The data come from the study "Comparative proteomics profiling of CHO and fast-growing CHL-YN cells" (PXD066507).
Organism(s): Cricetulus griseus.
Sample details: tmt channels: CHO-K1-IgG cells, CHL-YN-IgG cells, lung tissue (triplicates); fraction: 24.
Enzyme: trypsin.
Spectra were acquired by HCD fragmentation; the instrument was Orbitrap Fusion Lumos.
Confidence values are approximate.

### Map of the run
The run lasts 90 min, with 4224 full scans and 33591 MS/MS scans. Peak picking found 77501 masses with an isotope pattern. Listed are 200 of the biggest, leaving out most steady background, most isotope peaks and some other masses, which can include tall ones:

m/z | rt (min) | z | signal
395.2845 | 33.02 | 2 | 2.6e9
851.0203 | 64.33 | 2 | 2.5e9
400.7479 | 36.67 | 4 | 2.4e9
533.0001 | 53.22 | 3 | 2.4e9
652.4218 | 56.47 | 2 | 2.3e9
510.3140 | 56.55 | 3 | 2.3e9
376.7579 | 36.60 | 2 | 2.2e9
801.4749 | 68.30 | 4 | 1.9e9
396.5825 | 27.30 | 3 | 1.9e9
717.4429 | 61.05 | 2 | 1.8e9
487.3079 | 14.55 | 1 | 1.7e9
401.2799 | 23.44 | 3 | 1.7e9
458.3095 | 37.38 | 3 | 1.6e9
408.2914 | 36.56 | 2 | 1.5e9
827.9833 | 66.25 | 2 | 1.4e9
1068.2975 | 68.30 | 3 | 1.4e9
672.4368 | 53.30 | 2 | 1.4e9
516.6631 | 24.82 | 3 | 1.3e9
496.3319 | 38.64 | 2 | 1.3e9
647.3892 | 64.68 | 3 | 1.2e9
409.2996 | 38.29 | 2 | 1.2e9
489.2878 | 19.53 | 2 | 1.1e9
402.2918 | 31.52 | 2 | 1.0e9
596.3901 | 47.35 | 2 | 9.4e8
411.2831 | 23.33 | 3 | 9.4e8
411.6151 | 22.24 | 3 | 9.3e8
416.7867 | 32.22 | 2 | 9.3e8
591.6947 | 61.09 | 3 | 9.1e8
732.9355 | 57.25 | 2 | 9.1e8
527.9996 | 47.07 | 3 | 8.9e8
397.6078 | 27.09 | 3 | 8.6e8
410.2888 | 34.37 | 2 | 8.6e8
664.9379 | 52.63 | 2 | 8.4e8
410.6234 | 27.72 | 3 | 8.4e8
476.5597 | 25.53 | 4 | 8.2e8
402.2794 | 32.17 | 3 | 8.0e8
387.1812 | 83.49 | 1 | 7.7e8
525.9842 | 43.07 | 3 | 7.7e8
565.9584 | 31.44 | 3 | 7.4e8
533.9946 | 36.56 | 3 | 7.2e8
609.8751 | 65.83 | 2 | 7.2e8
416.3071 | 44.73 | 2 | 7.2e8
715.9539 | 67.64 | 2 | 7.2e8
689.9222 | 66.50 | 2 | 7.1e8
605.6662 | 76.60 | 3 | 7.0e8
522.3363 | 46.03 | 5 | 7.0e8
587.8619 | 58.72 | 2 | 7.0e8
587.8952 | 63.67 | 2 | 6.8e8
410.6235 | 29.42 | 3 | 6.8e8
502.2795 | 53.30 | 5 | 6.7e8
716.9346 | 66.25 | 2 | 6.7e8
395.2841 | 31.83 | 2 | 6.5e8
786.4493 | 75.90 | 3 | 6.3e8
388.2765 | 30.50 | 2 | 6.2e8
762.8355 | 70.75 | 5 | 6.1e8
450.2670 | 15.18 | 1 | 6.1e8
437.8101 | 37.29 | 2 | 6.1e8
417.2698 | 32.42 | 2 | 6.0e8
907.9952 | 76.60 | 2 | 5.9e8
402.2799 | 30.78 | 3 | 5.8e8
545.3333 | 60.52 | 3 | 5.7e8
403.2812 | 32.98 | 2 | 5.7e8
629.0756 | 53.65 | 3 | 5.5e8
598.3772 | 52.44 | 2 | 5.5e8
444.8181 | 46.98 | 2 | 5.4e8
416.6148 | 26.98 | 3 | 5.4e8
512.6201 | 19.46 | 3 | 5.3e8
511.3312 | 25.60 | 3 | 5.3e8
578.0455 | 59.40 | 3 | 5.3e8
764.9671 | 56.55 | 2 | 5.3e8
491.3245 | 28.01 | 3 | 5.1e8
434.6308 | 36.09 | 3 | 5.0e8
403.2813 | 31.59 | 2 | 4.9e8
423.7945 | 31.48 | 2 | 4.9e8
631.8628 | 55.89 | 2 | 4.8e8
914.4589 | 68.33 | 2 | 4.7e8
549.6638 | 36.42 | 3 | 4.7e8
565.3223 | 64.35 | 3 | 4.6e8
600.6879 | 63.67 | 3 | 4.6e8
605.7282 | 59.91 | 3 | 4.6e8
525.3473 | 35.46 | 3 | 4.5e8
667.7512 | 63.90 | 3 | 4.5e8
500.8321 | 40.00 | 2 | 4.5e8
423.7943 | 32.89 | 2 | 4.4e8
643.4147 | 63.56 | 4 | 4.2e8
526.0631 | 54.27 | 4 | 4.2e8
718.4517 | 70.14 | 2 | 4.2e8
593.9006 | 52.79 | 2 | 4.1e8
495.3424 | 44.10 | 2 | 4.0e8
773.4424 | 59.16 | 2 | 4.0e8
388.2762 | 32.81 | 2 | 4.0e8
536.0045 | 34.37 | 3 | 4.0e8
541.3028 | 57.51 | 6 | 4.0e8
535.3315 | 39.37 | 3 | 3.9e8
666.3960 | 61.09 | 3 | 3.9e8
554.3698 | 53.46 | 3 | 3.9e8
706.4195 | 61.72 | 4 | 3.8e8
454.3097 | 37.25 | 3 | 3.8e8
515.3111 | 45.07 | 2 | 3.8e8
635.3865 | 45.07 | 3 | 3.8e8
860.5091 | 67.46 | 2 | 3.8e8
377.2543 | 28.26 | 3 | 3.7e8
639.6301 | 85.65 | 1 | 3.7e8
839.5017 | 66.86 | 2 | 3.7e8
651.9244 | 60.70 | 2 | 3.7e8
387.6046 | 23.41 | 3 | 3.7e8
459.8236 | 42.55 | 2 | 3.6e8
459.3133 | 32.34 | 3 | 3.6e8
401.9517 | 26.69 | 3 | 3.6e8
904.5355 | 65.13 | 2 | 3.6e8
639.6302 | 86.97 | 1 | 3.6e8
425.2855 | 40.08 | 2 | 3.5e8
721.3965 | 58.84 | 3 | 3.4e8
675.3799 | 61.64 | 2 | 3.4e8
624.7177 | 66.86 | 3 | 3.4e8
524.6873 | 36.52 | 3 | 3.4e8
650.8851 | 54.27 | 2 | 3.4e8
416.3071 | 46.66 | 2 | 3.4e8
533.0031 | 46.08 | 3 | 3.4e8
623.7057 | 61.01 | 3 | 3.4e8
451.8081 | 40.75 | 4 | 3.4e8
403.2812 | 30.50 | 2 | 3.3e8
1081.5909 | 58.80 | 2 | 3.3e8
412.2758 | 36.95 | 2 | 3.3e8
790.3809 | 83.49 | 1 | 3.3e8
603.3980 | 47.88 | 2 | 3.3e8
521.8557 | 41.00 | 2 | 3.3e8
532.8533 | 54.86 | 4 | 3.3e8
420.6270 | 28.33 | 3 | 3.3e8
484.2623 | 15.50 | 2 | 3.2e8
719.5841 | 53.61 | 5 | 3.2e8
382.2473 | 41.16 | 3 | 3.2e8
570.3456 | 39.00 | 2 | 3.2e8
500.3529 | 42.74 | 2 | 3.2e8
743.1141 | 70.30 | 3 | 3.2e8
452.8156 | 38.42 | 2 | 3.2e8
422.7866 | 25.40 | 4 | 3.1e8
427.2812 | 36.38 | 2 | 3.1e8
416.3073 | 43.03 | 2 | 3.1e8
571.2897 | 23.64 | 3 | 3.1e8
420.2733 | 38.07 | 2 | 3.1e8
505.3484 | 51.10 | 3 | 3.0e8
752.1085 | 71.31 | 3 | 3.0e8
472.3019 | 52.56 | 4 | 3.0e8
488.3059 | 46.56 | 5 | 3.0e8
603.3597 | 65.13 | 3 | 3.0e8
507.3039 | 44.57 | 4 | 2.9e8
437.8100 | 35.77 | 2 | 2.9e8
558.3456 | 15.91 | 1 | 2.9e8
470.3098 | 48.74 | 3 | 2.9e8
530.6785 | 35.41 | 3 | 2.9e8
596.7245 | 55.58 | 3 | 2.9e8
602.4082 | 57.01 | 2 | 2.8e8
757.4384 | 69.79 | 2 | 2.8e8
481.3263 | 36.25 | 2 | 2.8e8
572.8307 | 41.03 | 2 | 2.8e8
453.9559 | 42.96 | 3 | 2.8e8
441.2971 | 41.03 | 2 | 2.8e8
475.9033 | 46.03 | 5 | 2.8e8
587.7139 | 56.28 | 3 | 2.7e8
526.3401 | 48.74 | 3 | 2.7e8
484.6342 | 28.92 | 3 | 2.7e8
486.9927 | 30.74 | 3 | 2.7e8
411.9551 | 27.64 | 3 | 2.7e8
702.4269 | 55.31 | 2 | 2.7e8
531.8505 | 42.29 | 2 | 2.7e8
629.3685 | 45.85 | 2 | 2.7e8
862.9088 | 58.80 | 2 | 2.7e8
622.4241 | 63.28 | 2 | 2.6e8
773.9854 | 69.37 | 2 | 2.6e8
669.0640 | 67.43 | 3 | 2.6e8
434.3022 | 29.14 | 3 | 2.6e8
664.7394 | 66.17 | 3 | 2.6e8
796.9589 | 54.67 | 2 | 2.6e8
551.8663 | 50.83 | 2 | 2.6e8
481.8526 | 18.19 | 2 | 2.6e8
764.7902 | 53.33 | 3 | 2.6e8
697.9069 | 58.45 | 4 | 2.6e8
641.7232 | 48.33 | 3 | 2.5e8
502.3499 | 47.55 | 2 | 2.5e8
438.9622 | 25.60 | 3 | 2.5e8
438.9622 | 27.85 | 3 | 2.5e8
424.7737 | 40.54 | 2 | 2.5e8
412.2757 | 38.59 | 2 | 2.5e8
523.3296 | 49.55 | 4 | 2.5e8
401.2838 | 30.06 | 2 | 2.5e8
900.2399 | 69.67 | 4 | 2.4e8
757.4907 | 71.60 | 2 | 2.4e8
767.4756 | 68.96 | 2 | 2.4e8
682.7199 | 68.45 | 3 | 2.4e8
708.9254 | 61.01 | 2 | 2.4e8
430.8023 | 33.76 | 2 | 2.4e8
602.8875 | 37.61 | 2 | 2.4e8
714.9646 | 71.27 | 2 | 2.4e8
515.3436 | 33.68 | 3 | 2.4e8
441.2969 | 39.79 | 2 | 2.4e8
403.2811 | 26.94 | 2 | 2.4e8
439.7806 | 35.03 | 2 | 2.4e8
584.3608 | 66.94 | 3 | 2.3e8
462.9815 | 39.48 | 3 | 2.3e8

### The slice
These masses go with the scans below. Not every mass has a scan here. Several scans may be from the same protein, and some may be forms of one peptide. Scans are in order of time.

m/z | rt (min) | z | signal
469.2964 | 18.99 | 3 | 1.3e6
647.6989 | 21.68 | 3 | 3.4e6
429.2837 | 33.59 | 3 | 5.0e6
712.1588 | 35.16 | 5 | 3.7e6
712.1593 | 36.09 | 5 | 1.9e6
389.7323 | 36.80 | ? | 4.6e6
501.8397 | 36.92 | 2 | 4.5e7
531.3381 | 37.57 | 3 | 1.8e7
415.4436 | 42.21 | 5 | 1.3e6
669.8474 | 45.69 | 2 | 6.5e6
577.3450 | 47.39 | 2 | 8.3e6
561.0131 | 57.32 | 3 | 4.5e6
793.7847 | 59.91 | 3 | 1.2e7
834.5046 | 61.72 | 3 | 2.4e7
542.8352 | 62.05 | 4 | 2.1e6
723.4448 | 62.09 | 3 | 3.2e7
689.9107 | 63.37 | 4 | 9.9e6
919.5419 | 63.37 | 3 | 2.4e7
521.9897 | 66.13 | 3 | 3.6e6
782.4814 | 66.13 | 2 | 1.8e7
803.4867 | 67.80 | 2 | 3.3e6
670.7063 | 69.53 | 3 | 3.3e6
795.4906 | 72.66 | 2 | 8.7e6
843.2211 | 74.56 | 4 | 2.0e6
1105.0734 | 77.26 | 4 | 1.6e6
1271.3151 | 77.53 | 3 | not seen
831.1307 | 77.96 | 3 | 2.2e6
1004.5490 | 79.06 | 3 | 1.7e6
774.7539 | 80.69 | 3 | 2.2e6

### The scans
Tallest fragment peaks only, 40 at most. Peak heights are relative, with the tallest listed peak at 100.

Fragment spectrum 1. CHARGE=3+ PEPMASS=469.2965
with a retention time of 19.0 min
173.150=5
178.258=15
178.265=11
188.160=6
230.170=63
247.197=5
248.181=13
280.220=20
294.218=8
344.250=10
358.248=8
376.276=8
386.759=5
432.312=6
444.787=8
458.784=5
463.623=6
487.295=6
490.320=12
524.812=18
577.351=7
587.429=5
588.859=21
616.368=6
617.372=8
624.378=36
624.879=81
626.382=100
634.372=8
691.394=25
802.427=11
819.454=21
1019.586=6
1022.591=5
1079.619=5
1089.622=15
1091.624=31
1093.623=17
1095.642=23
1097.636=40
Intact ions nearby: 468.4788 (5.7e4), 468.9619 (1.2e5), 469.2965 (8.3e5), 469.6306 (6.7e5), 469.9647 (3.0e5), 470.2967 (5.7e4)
Matches:
  (+229.16)-K(+229.16)QGGSGGK(+229.16) (confidence 99%)
Source protein: Vacuolar protein sorting-associated protein 33A (Vps33a, A0A8C2MQU4)
Explained peaks:
* 230.170 = cleaved tag
* 294.218 = b1^2
* 358.248 = b2^2
* 376.276 = y1
* 386.759 = b3^2
* 458.784 = b5^2
* 463.623 = precursor-NH3^3
* 487.295 = b6^2
* 490.320 = y3
* 577.351 = y4
* 587.429 = b1
* 616.368 = y5-H2O
* 634.372 = y5
* 691.394 = y6
* 802.427 = y7-NH3
* 819.454 = y7

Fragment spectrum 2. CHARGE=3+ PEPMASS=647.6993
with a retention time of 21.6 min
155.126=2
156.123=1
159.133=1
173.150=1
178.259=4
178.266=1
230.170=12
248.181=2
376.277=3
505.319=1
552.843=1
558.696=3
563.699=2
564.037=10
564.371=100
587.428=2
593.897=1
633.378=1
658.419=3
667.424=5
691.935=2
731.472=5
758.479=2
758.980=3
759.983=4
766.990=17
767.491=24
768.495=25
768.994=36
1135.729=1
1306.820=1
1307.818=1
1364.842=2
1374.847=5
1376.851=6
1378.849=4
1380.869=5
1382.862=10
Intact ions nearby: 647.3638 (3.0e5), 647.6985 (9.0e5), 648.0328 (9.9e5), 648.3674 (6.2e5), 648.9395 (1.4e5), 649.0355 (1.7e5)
Matches: unassigned

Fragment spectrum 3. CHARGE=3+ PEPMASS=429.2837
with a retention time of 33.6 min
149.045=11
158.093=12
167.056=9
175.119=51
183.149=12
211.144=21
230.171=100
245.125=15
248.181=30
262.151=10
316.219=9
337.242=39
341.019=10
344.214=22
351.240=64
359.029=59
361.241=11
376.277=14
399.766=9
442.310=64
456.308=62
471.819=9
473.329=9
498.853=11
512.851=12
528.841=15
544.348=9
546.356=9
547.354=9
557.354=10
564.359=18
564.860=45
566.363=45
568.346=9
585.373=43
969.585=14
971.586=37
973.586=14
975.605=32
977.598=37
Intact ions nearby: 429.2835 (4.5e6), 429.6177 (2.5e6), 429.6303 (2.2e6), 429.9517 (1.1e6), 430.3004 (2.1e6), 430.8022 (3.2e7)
Matches:
  (+229.16)-NK(+229.16)PLISR (confidence 99%)
Source protein: Calcium-transporting ATPase (Atp2b1, A0A8C2MK36)
Explained peaks:
* 158.093 = y1-NH3
* 175.119 = y1
* 230.171 = cleaved tag
* 245.125 = y2-NH3
* 262.151 = y2
* 316.219 = a1
* 344.214 = b1
* 351.240 = b2^2
* 399.766 = b3^2
* 456.308 = b4^2
* 471.819 = y6^2
* 512.851 = b5^2
* 568.346 = y5-NH3
* 585.373 = y5

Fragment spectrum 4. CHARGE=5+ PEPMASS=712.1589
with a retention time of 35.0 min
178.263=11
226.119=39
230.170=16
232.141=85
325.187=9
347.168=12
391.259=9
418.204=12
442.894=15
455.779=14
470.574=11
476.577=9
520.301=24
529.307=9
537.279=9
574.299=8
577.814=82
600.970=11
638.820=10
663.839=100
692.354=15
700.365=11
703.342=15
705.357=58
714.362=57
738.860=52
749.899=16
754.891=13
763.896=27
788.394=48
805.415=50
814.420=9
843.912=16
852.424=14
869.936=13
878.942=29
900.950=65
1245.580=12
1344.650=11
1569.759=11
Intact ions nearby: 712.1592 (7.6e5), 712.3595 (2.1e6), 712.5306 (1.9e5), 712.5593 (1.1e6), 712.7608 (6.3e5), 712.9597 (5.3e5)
Matches:
  (+229.16)-K(+229.16)GHEEN(+0.98)GDTVTEPQVAEEK(+229.16)NEEANGR isolated at M+1 (confidence 50%)
  none of these (confidence 50%)
Source protein: ATP-binding cassette sub-family F member 2 (A0A8C2LNA2), if the peptide is right
Explained peaks:
* 226.119 = int PQ
* 230.170 = cleaved tag
* 232.141 = y2
* 325.187 = int PQV
* 391.259 = b3^2
* 442.894 = b8^3
* 455.779 = b4^2
* 476.577 = b9^3
* 520.301 = b5^2
* 577.814 = b6^2
* 663.839 = b8^2
* 705.357 = b9-H2O^2
* 714.362 = b9^2
* 754.891 = b10-H2O^2
* 763.896 = b10^2
* 805.415 = b11-H2O^2
* 814.420 = b11^2
* 869.936 = b12-H2O^2
* 878.942 = b12^2

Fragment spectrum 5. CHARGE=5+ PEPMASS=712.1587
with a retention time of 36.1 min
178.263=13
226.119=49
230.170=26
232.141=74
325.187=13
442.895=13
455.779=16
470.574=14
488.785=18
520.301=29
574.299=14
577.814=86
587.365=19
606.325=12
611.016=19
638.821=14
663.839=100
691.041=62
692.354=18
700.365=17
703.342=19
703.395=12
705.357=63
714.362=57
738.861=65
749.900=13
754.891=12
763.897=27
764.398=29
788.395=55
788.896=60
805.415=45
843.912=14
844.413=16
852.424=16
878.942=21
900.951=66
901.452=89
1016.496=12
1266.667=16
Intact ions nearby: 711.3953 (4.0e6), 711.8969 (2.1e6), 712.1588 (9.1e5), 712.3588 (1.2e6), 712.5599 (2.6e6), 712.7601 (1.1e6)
Matches:
  (+229.16)-K(+229.16)GHEEN(+0.98)GDTVTEPQVAEEK(+229.16)NEEANGR isolated at M+1 (confidence 55%)
  none of these (confidence 45%)
Source protein: ATP-binding cassette sub-family F member 2 (A0A8C2LNA2), if the peptide is right
Explained peaks:
* 226.119 = int PQ
* 230.170 = cleaved tag
* 232.141 = y2
* 325.187 = int PQV
* 442.895 = b8^3
* 455.779 = b4^2
* 520.301 = b5^2
* 577.814 = b6^2
* 606.325 = b7^2
* 663.839 = b8^2
* 705.357 = b9-H2O^2
* 714.362 = b9^2
* 754.891 = b10-H2O^2
* 763.897 = b10^2
* 764.398 = b10^2 M+1
* 805.415 = b11-H2O^2
* 878.942 = b12^2

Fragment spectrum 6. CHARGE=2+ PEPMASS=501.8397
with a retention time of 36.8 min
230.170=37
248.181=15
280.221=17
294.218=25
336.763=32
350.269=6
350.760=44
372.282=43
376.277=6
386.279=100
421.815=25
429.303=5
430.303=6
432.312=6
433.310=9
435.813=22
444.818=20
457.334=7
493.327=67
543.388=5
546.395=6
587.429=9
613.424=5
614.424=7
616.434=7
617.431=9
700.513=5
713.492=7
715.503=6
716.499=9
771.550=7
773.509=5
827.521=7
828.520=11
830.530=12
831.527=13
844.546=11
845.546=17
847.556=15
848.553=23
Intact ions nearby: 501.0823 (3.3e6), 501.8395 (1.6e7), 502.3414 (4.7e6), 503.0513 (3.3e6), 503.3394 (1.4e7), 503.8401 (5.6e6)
Matches: unidentified

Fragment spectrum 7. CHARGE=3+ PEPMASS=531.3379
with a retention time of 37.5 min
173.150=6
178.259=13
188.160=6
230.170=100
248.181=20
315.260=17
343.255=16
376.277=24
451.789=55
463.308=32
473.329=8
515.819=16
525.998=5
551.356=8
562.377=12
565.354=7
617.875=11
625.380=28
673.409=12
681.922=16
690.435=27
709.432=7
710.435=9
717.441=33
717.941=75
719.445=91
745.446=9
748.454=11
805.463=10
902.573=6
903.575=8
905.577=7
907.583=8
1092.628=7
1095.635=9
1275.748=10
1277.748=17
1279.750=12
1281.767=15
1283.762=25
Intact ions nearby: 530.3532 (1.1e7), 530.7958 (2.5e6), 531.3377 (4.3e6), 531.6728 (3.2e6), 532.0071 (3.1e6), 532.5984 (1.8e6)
Matches:
  (+229.16)-ISK(+229.16)DQVSK(+229.16) (confidence 99%)
Source protein: Deoxynucleoside triphosphate triphosphohydrolase SAMHD1 (A0A8C2M3H4)
Explained peaks:
* 230.170 = cleaved tag
* 315.260 = a1
* 343.255 = b1
* 376.277 = y1
* 451.789 = b4^2
* 463.308 = y2
* 515.819 = b5^2
* 562.377 = y3
* 565.354 = b6^2
* 625.380 = y7^2
* 673.409 = y4-NH3
* 690.435 = y4
* 805.463 = y5
* 902.573 = b4

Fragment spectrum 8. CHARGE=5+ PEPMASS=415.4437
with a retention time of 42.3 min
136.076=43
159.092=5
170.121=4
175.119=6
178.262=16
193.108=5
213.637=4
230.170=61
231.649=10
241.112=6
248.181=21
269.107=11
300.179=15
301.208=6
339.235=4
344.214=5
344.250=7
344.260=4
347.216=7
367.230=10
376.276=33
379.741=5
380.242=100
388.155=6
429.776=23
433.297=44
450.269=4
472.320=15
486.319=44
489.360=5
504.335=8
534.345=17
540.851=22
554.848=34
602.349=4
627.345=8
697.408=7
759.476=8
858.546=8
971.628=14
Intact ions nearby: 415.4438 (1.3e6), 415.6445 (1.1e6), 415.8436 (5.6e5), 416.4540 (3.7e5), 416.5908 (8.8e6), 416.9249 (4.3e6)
Matches:
  (+229.16)-K(+229.16)GDVLHMHYTGK(+229.16) (confidence 99%)
Source protein: peptidylprolyl isomerase (Fkbp2, A0A9J7GU62)
Explained peaks:
* 136.076 = imm(Y)
* 230.170 = cleaved tag
* 241.112 = int HM-CO
* 269.107 = int HM
* 376.276 = y1
* 380.242 = b3^2
* 429.776 = b4^2
* 433.297 = y2
* 486.319 = b5^2
* 534.345 = y3
* 554.848 = b6^2
* 697.408 = y4
* 759.476 = b3
* 858.546 = b4
* 971.628 = b5

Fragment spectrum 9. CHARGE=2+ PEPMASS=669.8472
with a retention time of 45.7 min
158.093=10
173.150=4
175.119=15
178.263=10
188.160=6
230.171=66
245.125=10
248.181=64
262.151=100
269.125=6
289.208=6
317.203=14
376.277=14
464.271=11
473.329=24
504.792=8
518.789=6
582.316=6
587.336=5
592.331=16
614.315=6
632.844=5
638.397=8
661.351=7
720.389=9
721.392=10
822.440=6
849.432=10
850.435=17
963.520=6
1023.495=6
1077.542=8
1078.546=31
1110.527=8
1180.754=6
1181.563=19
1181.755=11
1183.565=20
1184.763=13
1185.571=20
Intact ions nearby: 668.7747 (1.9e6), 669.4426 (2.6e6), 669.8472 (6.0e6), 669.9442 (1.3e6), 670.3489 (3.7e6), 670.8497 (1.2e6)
Matches:
  (+229.16)-SFQQELDSR (confidence 99%)
Source protein: Translin-associated protein X (Tsnax, A0A061IEY9)
Explained peaks:
* 158.093 = y1-NH3
* 175.119 = y1
* 230.171 = cleaved tag
* 245.125 = y2-NH3
* 262.151 = y2
* 289.208 = a1
* 317.203 = b1
* 464.271 = b2
* 592.331 = b3
* 720.389 = b4
* 849.432 = b5
* 1077.542 = b7

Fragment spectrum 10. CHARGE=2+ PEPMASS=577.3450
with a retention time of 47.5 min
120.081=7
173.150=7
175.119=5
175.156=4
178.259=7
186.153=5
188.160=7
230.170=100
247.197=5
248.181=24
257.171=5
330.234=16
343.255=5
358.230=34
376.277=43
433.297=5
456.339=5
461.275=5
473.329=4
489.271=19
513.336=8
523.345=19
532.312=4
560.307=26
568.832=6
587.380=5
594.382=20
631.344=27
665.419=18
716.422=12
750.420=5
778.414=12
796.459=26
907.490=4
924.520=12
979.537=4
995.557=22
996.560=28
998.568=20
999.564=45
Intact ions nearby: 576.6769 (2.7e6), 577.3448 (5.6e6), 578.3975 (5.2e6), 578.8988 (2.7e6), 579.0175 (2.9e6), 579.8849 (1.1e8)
Matches: no confident match

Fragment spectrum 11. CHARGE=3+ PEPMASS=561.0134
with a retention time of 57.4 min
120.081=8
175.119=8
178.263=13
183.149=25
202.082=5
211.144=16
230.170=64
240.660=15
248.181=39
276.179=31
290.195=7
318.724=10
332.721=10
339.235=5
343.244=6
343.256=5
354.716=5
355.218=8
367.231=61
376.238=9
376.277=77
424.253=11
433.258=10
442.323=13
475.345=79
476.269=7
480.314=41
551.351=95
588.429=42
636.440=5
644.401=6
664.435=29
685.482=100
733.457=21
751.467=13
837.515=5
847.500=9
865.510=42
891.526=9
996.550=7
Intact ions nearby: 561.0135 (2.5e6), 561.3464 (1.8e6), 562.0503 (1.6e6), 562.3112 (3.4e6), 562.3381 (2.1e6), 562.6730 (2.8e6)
Matches:
  (+229.16)-HLAISNMPLVK(+229.16) (confidence 99%)
Source protein: Aminopeptidase (Erap1, A0A9J7FHF3)
Explained peaks:
* 183.149 = int PL-CO
* 202.082 = int SN
* 211.144 = int PL
* 230.170 = cleaved tag
* 240.660 = b2^2
* 276.179 = b3^2
* 332.721 = b4^2
* 339.235 = a1
* 343.244 = y4^2
* 367.231 = b1
* 376.238 = b5^2
* 376.277 = y1
* 424.253 = b6-H2O^2
* 433.258 = b6^2
* 475.345 = y2
* 480.314 = b2
* 551.351 = b3
* 588.429 = y3
* 636.440 = a4
* 664.435 = b4
* 685.482 = y4
* 733.457 = b5-H2O
* 751.467 = b5
* 837.515 = a6
* 847.500 = b6-H2O
* 865.510 = b6
* 996.550 = b7

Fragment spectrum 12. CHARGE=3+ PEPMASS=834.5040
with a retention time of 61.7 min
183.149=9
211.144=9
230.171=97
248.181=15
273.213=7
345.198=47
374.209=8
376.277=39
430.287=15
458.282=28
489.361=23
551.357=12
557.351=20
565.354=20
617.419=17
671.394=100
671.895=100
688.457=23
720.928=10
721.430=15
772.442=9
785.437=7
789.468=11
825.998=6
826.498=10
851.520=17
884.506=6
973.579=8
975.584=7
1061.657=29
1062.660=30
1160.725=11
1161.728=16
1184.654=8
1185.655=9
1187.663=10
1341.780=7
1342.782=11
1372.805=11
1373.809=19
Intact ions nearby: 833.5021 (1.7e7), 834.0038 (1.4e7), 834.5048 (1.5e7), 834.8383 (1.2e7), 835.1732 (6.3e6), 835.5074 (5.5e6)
Matches:
  (+229.16)-DIVNTK(+229.16)PDVPLYAQLK(+229.16) (confidence 99%)
Source protein: Deoxynucleoside triphosphate triphosphohydrolase SAMHD1 (A0A8C2M3H4)
Explained peaks:
* 183.149 = int PL-CO
* 211.144 = int PL
* 230.171 = cleaved tag
* 345.198 = b1
* 374.209 = int PLY
* 376.277 = y1
* 430.287 = a2
* 458.282 = b2
* 489.361 = y2
* 557.351 = b3
* 565.354 = b6^2
* 617.419 = y3
* 671.394 = b4
* 688.457 = y4
* 720.928 = b9^2
* 721.430 = b9^2 M+1
* 772.442 = b5
* 825.998 = b11^2
* 826.498 = b11^2 M+1
* 851.520 = y5
* 1061.657 = y7
* 1062.660 = y7 M+1
* 1160.725 = y8
* 1161.728 = y8 M+1
* 1341.780 = b8
* 1342.782 = b8 M+1
* 1372.805 = y10

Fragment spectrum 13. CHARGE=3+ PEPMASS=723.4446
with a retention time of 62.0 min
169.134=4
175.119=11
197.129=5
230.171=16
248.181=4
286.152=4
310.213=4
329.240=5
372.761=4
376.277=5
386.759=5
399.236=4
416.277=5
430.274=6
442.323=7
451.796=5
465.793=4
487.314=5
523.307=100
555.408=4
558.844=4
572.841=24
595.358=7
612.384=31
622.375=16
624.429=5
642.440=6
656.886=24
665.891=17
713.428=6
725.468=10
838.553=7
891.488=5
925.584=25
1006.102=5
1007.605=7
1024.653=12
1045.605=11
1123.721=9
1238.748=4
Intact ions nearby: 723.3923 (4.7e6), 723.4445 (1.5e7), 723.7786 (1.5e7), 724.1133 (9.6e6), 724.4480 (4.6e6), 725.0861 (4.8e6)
Matches:
  (+229.16)-K(+229.16)GQSADVVSIIPVLQR (confidence 99%)
Source protein: ADP-sugar pyrophosphatase (Nudt5, A0A8C2LLD2)
Explained peaks:
* 169.134 = int PV-CO
* 175.119 = y1
* 197.129 = int PV
* 230.171 = cleaved tag
* 286.152 = y2-NH3
* 310.213 = int IPV
* 386.759 = b3^2
* 399.236 = y3-NH3
* 430.274 = b4^2
* 465.793 = b5^2
* 523.307 = b6^2
* 572.841 = b7^2
* 595.358 = y5-NH3
* 612.384 = y5
* 622.375 = b8^2
* 656.886 = b9-H2O^2
* 665.891 = b9^2
* 713.428 = b10-H2O^2
* 725.468 = y6
* 838.553 = y7
* 925.584 = y8
* 1024.653 = y9
* 1045.605 = b6
* 1123.721 = y10
* 1238.748 = y11

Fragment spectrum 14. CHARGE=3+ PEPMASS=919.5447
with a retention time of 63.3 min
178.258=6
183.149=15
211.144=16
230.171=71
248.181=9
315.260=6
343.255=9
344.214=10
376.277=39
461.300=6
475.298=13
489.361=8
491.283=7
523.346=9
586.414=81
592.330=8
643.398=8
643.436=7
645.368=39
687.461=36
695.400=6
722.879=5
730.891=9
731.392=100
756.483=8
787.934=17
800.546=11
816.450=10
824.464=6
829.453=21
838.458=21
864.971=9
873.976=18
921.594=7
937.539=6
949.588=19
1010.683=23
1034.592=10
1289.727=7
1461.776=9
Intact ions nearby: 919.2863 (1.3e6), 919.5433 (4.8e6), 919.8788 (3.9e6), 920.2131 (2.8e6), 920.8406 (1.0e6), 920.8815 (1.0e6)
Matches:
  (+229.16)-NFTK(+229.16)PQDGDITAPLITPLK(+229.16) (confidence 99%)
Source protein: Deoxynucleoside triphosphate triphosphohydrolase SAMHD1 (A0A8C2M3H4)
Explained peaks:
* 183.149 = int PL-CO
* 211.144 = int PL
* 230.171 = cleaved tag
* 344.214 = b1
* 376.277 = y1
* 475.298 = b4^2
* 489.361 = y2
* 491.283 = b2
* 586.414 = y3
* 592.330 = b3
* 645.368 = b7^2
* 687.461 = y4
* 722.879 = b9-NH3^2
* 731.392 = b9^2
* 787.934 = b10^2
* 800.546 = y5
* 829.453 = b11-H2O^2
* 838.458 = b11^2
* 864.971 = b12-H2O^2
* 873.976 = b12^2
* 921.594 = a4
* 949.588 = b4
* 1010.683 = y7
* 1289.727 = b7
* 1461.776 = b9
Looks chimeric with: (+229.16)-LVNSLYPEGSK(+229.16)PVK(+229.16)VPENPPSMVFK(+229.16)/4 at m/z 919.04, with y2 523.346, b4 643.398, b5 756.483, y6 937.539, y7 1034.592

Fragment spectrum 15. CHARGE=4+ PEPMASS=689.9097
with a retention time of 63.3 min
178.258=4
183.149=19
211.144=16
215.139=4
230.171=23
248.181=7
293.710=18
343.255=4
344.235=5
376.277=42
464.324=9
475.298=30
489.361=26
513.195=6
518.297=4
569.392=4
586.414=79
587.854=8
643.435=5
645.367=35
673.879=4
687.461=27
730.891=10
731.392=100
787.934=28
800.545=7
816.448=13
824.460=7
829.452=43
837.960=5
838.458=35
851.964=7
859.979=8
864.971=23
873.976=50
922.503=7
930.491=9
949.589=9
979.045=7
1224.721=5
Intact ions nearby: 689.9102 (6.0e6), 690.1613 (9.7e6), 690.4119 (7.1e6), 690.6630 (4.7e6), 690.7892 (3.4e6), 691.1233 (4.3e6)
The same neutral mass as scan 14, in a different charge state and at about the same time. The peaks in common include that scan's b10^2, b11^2, b12^2, y1, y2, y3, y4 and y5.
Matches:
  (+229.16)-NFTK(+229.16)PQDGDITAPLITPLK(+229.16) (confidence 99%)
Source protein: Deoxynucleoside triphosphate triphosphohydrolase SAMHD1 (A0A8C2M3H4)
Explained peaks:
* 183.149 = int PL-CO
* 211.144 = int PL
* 215.139 = int IT
* 230.171 = cleaved tag
* 293.710 = y3^2
* 344.235 = y4^2
* 376.277 = y1
* 475.298 = b4^2
* 489.361 = y2
* 513.195 = int PQDGD
* 569.392 = y3-NH3
* 586.414 = y3
* 587.854 = b6^2
* 645.367 = b7^2
* 673.879 = b8^2
* 687.461 = y4
* 731.392 = b9^2
* 787.934 = b10^2
* 800.545 = y5
* 829.452 = b11-H2O^2
* 838.458 = b11^2
* 864.971 = b12-H2O^2
* 873.976 = b12^2
* 922.503 = b13^2
* 949.589 = b4
* 979.045 = b14^2

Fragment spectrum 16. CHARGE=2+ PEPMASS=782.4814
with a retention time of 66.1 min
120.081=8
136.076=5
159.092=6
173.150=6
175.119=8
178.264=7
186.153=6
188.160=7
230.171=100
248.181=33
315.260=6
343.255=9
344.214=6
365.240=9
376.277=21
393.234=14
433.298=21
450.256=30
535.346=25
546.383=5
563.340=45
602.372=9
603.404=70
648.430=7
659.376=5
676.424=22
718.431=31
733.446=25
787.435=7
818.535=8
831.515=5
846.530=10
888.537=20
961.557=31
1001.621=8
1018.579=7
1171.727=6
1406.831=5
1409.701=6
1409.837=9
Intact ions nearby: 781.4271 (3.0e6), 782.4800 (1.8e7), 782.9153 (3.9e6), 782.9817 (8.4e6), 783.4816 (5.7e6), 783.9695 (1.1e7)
Matches:
  (+229.16)-YGLIGLN(+0.98)GIGK(+229.16) (confidence 99%)
Source protein: ATP-binding cassette sub-family F member 2 (A0A8C2LNA2)
Explained peaks:
* 136.076 = imm(Y)
* 230.171 = cleaved tag
* 365.240 = a1
* 376.277 = y1
* 393.234 = b1
* 433.298 = y2
* 450.256 = b2
* 535.346 = a3
* 546.383 = y3
* 563.340 = b3
* 603.404 = y4
* 648.430 = a4
* 676.424 = b4
* 718.431 = y5
* 733.446 = b5
* 818.535 = a6
* 831.515 = y6
* 846.530 = b6
* 888.537 = y7
* 961.557 = b7
* 1001.621 = y8
* 1018.579 = b8
* 1171.727 = y10

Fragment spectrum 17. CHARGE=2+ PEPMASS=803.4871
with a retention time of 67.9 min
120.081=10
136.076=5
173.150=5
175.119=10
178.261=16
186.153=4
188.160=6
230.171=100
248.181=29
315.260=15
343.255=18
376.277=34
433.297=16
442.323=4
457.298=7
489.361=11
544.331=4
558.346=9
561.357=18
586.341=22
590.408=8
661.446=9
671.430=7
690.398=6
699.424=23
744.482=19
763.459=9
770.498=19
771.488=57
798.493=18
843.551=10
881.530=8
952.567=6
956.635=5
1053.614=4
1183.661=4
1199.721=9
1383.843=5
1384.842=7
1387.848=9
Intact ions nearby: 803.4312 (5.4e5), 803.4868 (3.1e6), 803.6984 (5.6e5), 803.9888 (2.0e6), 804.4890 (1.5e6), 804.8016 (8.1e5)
Matches:
  (+229.16)-INELVM(+15.99)ATLK(+229.16) (confidence 99%)
Source protein: Ubiquinol-cytochrome-c reductase complex assembly factor 3 (LOC100751590, G3I061)
Explained peaks:
* 230.171 = cleaved tag
* 315.260 = a1
* 343.255 = b1
* 376.277 = y1
* 457.298 = b2
* 489.361 = y2
* 558.346 = a3
* 586.341 = b3
* 590.408 = y3
* 661.446 = y4
* 671.430 = a4
* 699.424 = b4
* 744.482 = y5-CH4SO
* 770.498 = a5
* 771.488 = precursor-CH4SO^2
* 798.493 = b5
* 843.551 = y6-CH4SO
* 881.530 = b6-CH4SO
* 952.567 = b7-CH4SO
* 956.635 = y7-CH4SO
* 1053.614 = b8-CH4SO
* 1199.721 = y9-CH4SO

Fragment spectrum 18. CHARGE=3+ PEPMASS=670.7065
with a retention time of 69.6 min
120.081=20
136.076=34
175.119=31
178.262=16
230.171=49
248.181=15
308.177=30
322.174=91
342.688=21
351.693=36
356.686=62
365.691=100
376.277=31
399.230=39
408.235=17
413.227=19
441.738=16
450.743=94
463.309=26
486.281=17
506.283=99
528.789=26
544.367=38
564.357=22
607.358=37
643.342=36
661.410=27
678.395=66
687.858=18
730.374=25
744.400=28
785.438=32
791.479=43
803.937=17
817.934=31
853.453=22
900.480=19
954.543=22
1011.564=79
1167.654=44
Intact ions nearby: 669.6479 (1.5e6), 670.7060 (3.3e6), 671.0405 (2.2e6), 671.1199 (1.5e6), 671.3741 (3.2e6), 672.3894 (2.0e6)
Matches:
  (+229.16)-FEHSLGVGYLAGYLVR (confidence 99%)
Source protein: Deoxynucleoside triphosphate triphosphohydrolase SAMHD1 (A0A8C2M3H4)
Explained peaks:
* 120.081 = imm(F)
* 136.076 = imm(Y)
* 175.119 = y1
* 230.171 = cleaved tag
* 322.174 = b3^2
* 356.686 = b4-H2O^2
* 365.691 = b4^2
* 413.227 = b5-H2O^2
* 441.738 = b6-H2O^2
* 450.743 = b6^2
* 506.283 = b2
* 528.789 = b8^2
* 607.358 = y5
* 643.342 = b3
* 678.395 = y6
* 730.374 = b4
* 744.400 = y14-NH3^2
* 791.479 = y7
* 900.480 = b6
* 954.543 = y8
* 1011.564 = y9
* 1167.654 = y11

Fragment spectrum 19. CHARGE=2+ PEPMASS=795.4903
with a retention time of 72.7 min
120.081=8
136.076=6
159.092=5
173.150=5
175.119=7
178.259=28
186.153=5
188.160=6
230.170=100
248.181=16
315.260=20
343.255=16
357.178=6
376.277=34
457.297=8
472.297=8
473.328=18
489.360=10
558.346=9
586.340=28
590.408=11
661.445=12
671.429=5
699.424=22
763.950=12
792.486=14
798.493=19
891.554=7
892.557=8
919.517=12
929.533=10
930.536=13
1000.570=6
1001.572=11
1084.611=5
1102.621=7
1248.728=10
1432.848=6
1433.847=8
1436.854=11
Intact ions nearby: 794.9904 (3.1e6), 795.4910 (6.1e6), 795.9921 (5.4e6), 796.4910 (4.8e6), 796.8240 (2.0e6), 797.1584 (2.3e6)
Against scan 17, this peptide measures about 15.99 Da lighter. The peaks in common include that scan's b2, b3, b4, b5, y1, y2, y3 and y4.
Matches:
  (+229.16)-INELVMATLK(+229.16) (confidence 99%)
Source protein: Ubiquinol-cytochrome-c reductase complex assembly factor 3 (LOC100751590, G3I061)
Explained peaks:
* 230.170 = cleaved tag
* 315.260 = a1
* 343.255 = b1
* 357.178 = int NEL
* 376.277 = y1
* 457.297 = b2
* 489.360 = y2
* 558.346 = a3
* 586.340 = b3
* 590.408 = y3
* 661.445 = y4
* 671.429 = a4
* 699.424 = b4
* 792.486 = y5
* 798.493 = b5
* 891.554 = y6
* 929.533 = b6
* 1000.570 = b7

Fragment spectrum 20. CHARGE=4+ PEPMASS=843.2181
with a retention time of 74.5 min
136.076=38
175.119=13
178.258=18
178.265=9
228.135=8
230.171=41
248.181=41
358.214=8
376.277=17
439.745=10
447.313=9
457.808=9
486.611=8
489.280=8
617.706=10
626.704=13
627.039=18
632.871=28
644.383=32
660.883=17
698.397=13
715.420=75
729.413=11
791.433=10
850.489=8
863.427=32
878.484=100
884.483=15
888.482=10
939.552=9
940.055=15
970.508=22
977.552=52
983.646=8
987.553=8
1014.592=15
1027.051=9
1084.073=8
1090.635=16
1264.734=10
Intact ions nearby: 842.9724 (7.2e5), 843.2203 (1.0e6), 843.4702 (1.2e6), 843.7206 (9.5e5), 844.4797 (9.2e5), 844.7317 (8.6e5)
Matches: no peptide assigned

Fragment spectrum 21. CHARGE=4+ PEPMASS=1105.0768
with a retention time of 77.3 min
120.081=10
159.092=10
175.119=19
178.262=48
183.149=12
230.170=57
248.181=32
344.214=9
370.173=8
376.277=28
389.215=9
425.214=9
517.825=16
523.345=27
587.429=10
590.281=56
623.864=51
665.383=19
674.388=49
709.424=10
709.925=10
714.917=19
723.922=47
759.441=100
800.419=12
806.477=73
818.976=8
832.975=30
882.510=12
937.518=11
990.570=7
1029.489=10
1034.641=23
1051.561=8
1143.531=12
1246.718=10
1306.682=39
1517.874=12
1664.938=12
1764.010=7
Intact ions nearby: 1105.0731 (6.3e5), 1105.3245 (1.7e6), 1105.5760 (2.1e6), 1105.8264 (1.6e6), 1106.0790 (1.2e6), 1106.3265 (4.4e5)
Matches: none found

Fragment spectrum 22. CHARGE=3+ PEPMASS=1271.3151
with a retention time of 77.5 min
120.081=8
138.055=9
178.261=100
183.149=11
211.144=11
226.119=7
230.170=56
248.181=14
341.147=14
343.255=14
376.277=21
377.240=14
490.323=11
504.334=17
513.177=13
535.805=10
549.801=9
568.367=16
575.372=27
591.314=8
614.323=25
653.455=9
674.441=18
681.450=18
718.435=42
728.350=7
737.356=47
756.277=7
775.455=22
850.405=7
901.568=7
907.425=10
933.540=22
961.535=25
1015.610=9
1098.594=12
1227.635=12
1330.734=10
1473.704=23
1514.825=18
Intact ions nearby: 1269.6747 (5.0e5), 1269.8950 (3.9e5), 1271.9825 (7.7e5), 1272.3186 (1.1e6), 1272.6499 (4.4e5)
Matches: unknown
Several fragments fit a peptide of similar m/z: (+229.16)-FILDGWHEMDPENPLFQPSPSMNNLVAQK(+229.16)/3 at m/z 1271.65, with y1 376.277, b2 490.323, y2 504.334, y3 575.372, y4 674.441, b4 718.435, b5 775.455, y6 901.568, b6 961.535, y7 1015.610, b7 1098.594, b8 1227.635, y10 1330.734, b10 1473.704, y12 1514.825

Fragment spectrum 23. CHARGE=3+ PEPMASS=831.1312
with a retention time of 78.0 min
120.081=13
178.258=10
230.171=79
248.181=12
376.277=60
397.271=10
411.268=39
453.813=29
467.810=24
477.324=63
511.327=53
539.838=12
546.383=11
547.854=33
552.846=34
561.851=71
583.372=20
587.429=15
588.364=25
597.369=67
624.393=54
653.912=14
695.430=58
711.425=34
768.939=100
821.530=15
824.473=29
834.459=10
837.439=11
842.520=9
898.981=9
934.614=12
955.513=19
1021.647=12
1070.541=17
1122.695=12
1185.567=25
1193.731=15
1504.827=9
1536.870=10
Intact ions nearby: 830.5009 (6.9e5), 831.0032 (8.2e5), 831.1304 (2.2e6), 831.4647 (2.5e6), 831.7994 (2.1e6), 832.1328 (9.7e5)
Matches:
  (+229.16)-K(+229.16)FSISTAIDDMEAFTK(+229.16) (confidence 99%)
Source protein: Deoxynucleoside triphosphate triphosphohydrolase SAMHD1 (A0A8C2M3H4)
Explained peaks:
* 120.081 = imm(F)
* 230.171 = cleaved tag
* 376.277 = y1
* 411.268 = b3^2
* 467.810 = b4^2
* 477.324 = y2
* 511.327 = b5^2
* 552.846 = b6-H2O^2
* 561.851 = b6^2
* 587.429 = b1
* 588.364 = b7-H2O^2
* 597.369 = b7^2
* 624.393 = y3
* 653.912 = b8^2
* 695.430 = y4
* 711.425 = b9^2
* 768.939 = b10^2
* 821.530 = b3
* 824.473 = y5
* 834.459 = b11^2
* 898.981 = b12^2
* 934.614 = b4
* 955.513 = y6
* 1021.647 = b5
* 1070.541 = y7
* 1122.695 = b6
* 1185.567 = y8
* 1193.731 = b7
* 1536.870 = b10

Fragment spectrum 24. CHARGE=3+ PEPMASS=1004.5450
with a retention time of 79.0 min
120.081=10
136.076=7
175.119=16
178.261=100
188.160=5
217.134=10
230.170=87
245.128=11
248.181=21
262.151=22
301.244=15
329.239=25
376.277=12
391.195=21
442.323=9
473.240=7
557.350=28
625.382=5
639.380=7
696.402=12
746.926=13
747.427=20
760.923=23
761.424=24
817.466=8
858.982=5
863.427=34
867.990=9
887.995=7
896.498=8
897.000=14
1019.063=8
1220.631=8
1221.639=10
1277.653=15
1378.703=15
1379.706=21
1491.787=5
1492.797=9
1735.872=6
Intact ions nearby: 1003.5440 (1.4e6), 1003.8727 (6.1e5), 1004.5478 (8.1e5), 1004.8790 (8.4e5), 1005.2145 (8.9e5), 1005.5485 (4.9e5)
Matches:
  (+229.16)-VLDSFK(+229.16)ENEITGPFLPFLDESR (confidence 99%)
Source protein: Deoxynucleoside triphosphate triphosphohydrolase SAMHD1 (A0A8C2M3H4)
Explained peaks:
* 120.081 = imm(F)
* 175.119 = y1
* 217.134 = int PF-CO
* 230.170 = cleaved tag
* 245.128 = int PF
* 262.151 = y2
* 301.244 = a1
* 329.239 = b1
* 391.195 = y3
* 442.323 = b2
* 473.240 = int PFLD
* 557.350 = b3
* 639.380 = b7^2
* 696.402 = b8^2
* 760.923 = b9^2
* 761.424 = b9^2 M+1
* 817.466 = b10^2
* 858.982 = b11-H2O^2
* 863.427 = y7
* 867.990 = b11^2
* 887.995 = b12-NH3^2
* 896.498 = b12^2
* 897.000 = b12^2 M+1
* 1220.631 = y10
* 1221.639 = y10 M+1
* 1277.653 = y11
* 1378.703 = y12
* 1379.706 = y12 M+1
* 1491.787 = y13
* 1492.797 = y13 M+1

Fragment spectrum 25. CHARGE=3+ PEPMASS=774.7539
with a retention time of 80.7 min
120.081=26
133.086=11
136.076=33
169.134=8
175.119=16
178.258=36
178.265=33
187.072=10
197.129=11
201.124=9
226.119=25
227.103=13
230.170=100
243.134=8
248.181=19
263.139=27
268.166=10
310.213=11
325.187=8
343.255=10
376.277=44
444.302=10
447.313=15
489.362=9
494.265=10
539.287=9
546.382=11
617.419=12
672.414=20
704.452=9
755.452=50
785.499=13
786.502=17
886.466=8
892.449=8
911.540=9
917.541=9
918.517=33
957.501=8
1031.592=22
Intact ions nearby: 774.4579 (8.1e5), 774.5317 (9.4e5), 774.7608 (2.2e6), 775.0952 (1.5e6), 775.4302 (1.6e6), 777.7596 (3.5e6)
Matches:
  (+229.16)-ITPVDYLLGVADLTGELM(+15.99)R isolated at M+1 (confidence 50%)
  none of these (confidence 50%)
Source protein: Translin-associated protein X (Tsnax, A0A061IEY9), if the peptide is right
Explained peaks:
* 136.076 = imm(Y)
* 175.119 = y1
* 230.170 = cleaved tag
* 343.255 = b1
* 444.302 = b2
* 755.452 = b5
* 886.466 = y8-CH4SO
* 918.517 = b6
* 957.501 = y9-CH4SO
* 1031.592 = b7

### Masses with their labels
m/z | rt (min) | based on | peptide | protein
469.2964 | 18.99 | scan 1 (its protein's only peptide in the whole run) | (+229.16)-K(+229.16)QGGSGGK(+229.16) | Vps33a (rests on one peptide)
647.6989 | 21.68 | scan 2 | unassigned | -
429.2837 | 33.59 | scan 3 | (+229.16)-NK(+229.16)PLISR | Atp2b1
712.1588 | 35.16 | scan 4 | (+229.16)-K(+229.16)GHEEN(+0.98)GDTVTEPQVAEEK(+229.16)NEEANGR isolated at M+1 (only a guess) | ATP-binding cassette sub-family F member 2 (A0A8C2LNA2), if the peptide is right
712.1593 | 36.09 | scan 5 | (+229.16)-K(+229.16)GHEEN(+0.98)GDTVTEPQVAEEK(+229.16)NEEANGR isolated at M+1 (uncertain) | ATP-binding cassette sub-family F member 2 (A0A8C2LNA2), if the peptide is right
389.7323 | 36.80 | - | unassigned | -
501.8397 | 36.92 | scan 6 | unassigned | -
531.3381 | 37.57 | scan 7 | (+229.16)-ISK(+229.16)DQVSK(+229.16) | Deoxynucleoside triphosphate triphosphohydrolase SAMHD1 (A0A8C2M3H4)
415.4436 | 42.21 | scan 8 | (+229.16)-K(+229.16)GDVLHMHYTGK(+229.16) | Fkbp2
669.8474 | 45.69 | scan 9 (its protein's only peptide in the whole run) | (+229.16)-SFQQELDSR | Tsnax (rests on one peptide)
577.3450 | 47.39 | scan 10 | unassigned | -
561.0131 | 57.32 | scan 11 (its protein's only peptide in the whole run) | (+229.16)-HLAISNMPLVK(+229.16) | Erap1 (rests on one peptide)
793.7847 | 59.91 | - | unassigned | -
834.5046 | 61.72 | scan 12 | (+229.16)-DIVNTK(+229.16)PDVPLYAQLK(+229.16) | Deoxynucleoside triphosphate triphosphohydrolase SAMHD1 (A0A8C2M3H4)
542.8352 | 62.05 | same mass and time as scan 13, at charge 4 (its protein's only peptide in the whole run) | (+229.16)-K(+229.16)GQSADVVSIIPVLQR | Nudt5 (rests on one peptide)
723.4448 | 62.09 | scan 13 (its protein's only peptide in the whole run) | (+229.16)-K(+229.16)GQSADVVSIIPVLQR | Nudt5 (rests on one peptide)
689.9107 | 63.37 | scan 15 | (+229.16)-NFTK(+229.16)PQDGDITAPLITPLK(+229.16) | Deoxynucleoside triphosphate triphosphohydrolase SAMHD1 (A0A8C2M3H4)
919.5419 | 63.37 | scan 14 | (+229.16)-NFTK(+229.16)PQDGDITAPLITPLK(+229.16) | Deoxynucleoside triphosphate triphosphohydrolase SAMHD1 (A0A8C2M3H4)
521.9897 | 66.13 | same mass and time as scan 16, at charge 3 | (+229.16)-YGLIGLN(+0.98)GIGK(+229.16) | ATP-binding cassette sub-family F member 2 (A0A8C2LNA2)
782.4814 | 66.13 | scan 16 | (+229.16)-YGLIGLN(+0.98)GIGK(+229.16) | ATP-binding cassette sub-family F member 2 (A0A8C2LNA2)
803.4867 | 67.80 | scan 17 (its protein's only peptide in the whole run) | (+229.16)-INELVM(+15.99)ATLK(+229.16) | Ubiquinol-cytochrome-c reductase complex assembly factor 3 (G3I061) (rests on one peptide)
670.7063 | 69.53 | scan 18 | (+229.16)-FEHSLGVGYLAGYLVR | Deoxynucleoside triphosphate triphosphohydrolase SAMHD1 (A0A8C2M3H4)
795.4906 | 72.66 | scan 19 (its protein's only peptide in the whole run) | (+229.16)-INELVMATLK(+229.16) | Ubiquinol-cytochrome-c reductase complex assembly factor 3 (G3I061) (rests on one peptide)
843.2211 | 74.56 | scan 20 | unassigned | -
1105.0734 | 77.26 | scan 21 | unassigned | -
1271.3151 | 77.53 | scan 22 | unassigned | -
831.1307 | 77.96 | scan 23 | (+229.16)-K(+229.16)FSISTAIDDMEAFTK(+229.16) | Deoxynucleoside triphosphate triphosphohydrolase SAMHD1 (A0A8C2M3H4)
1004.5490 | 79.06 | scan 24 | (+229.16)-VLDSFK(+229.16)ENEITGPFLPFLDESR | Deoxynucleoside triphosphate triphosphohydrolase SAMHD1 (A0A8C2M3H4)
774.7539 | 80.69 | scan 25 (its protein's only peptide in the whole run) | (+229.16)-ITPVDYLLGVADLTGELM(+15.99)R isolated at M+1 (uncertain) | Tsnax, if the peptide is right (rests on one peptide)

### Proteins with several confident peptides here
- Scans 7, 12, 14, 15, 18, 23 and 24: 6 peptides of Deoxynucleoside triphosphate triphosphohydrolase SAMHD1 (A0A8C2M3H4). These scans cover residues 100-121, 201-216, 447-462, 520-535, 573-580 and 618-636 of its 657 residues.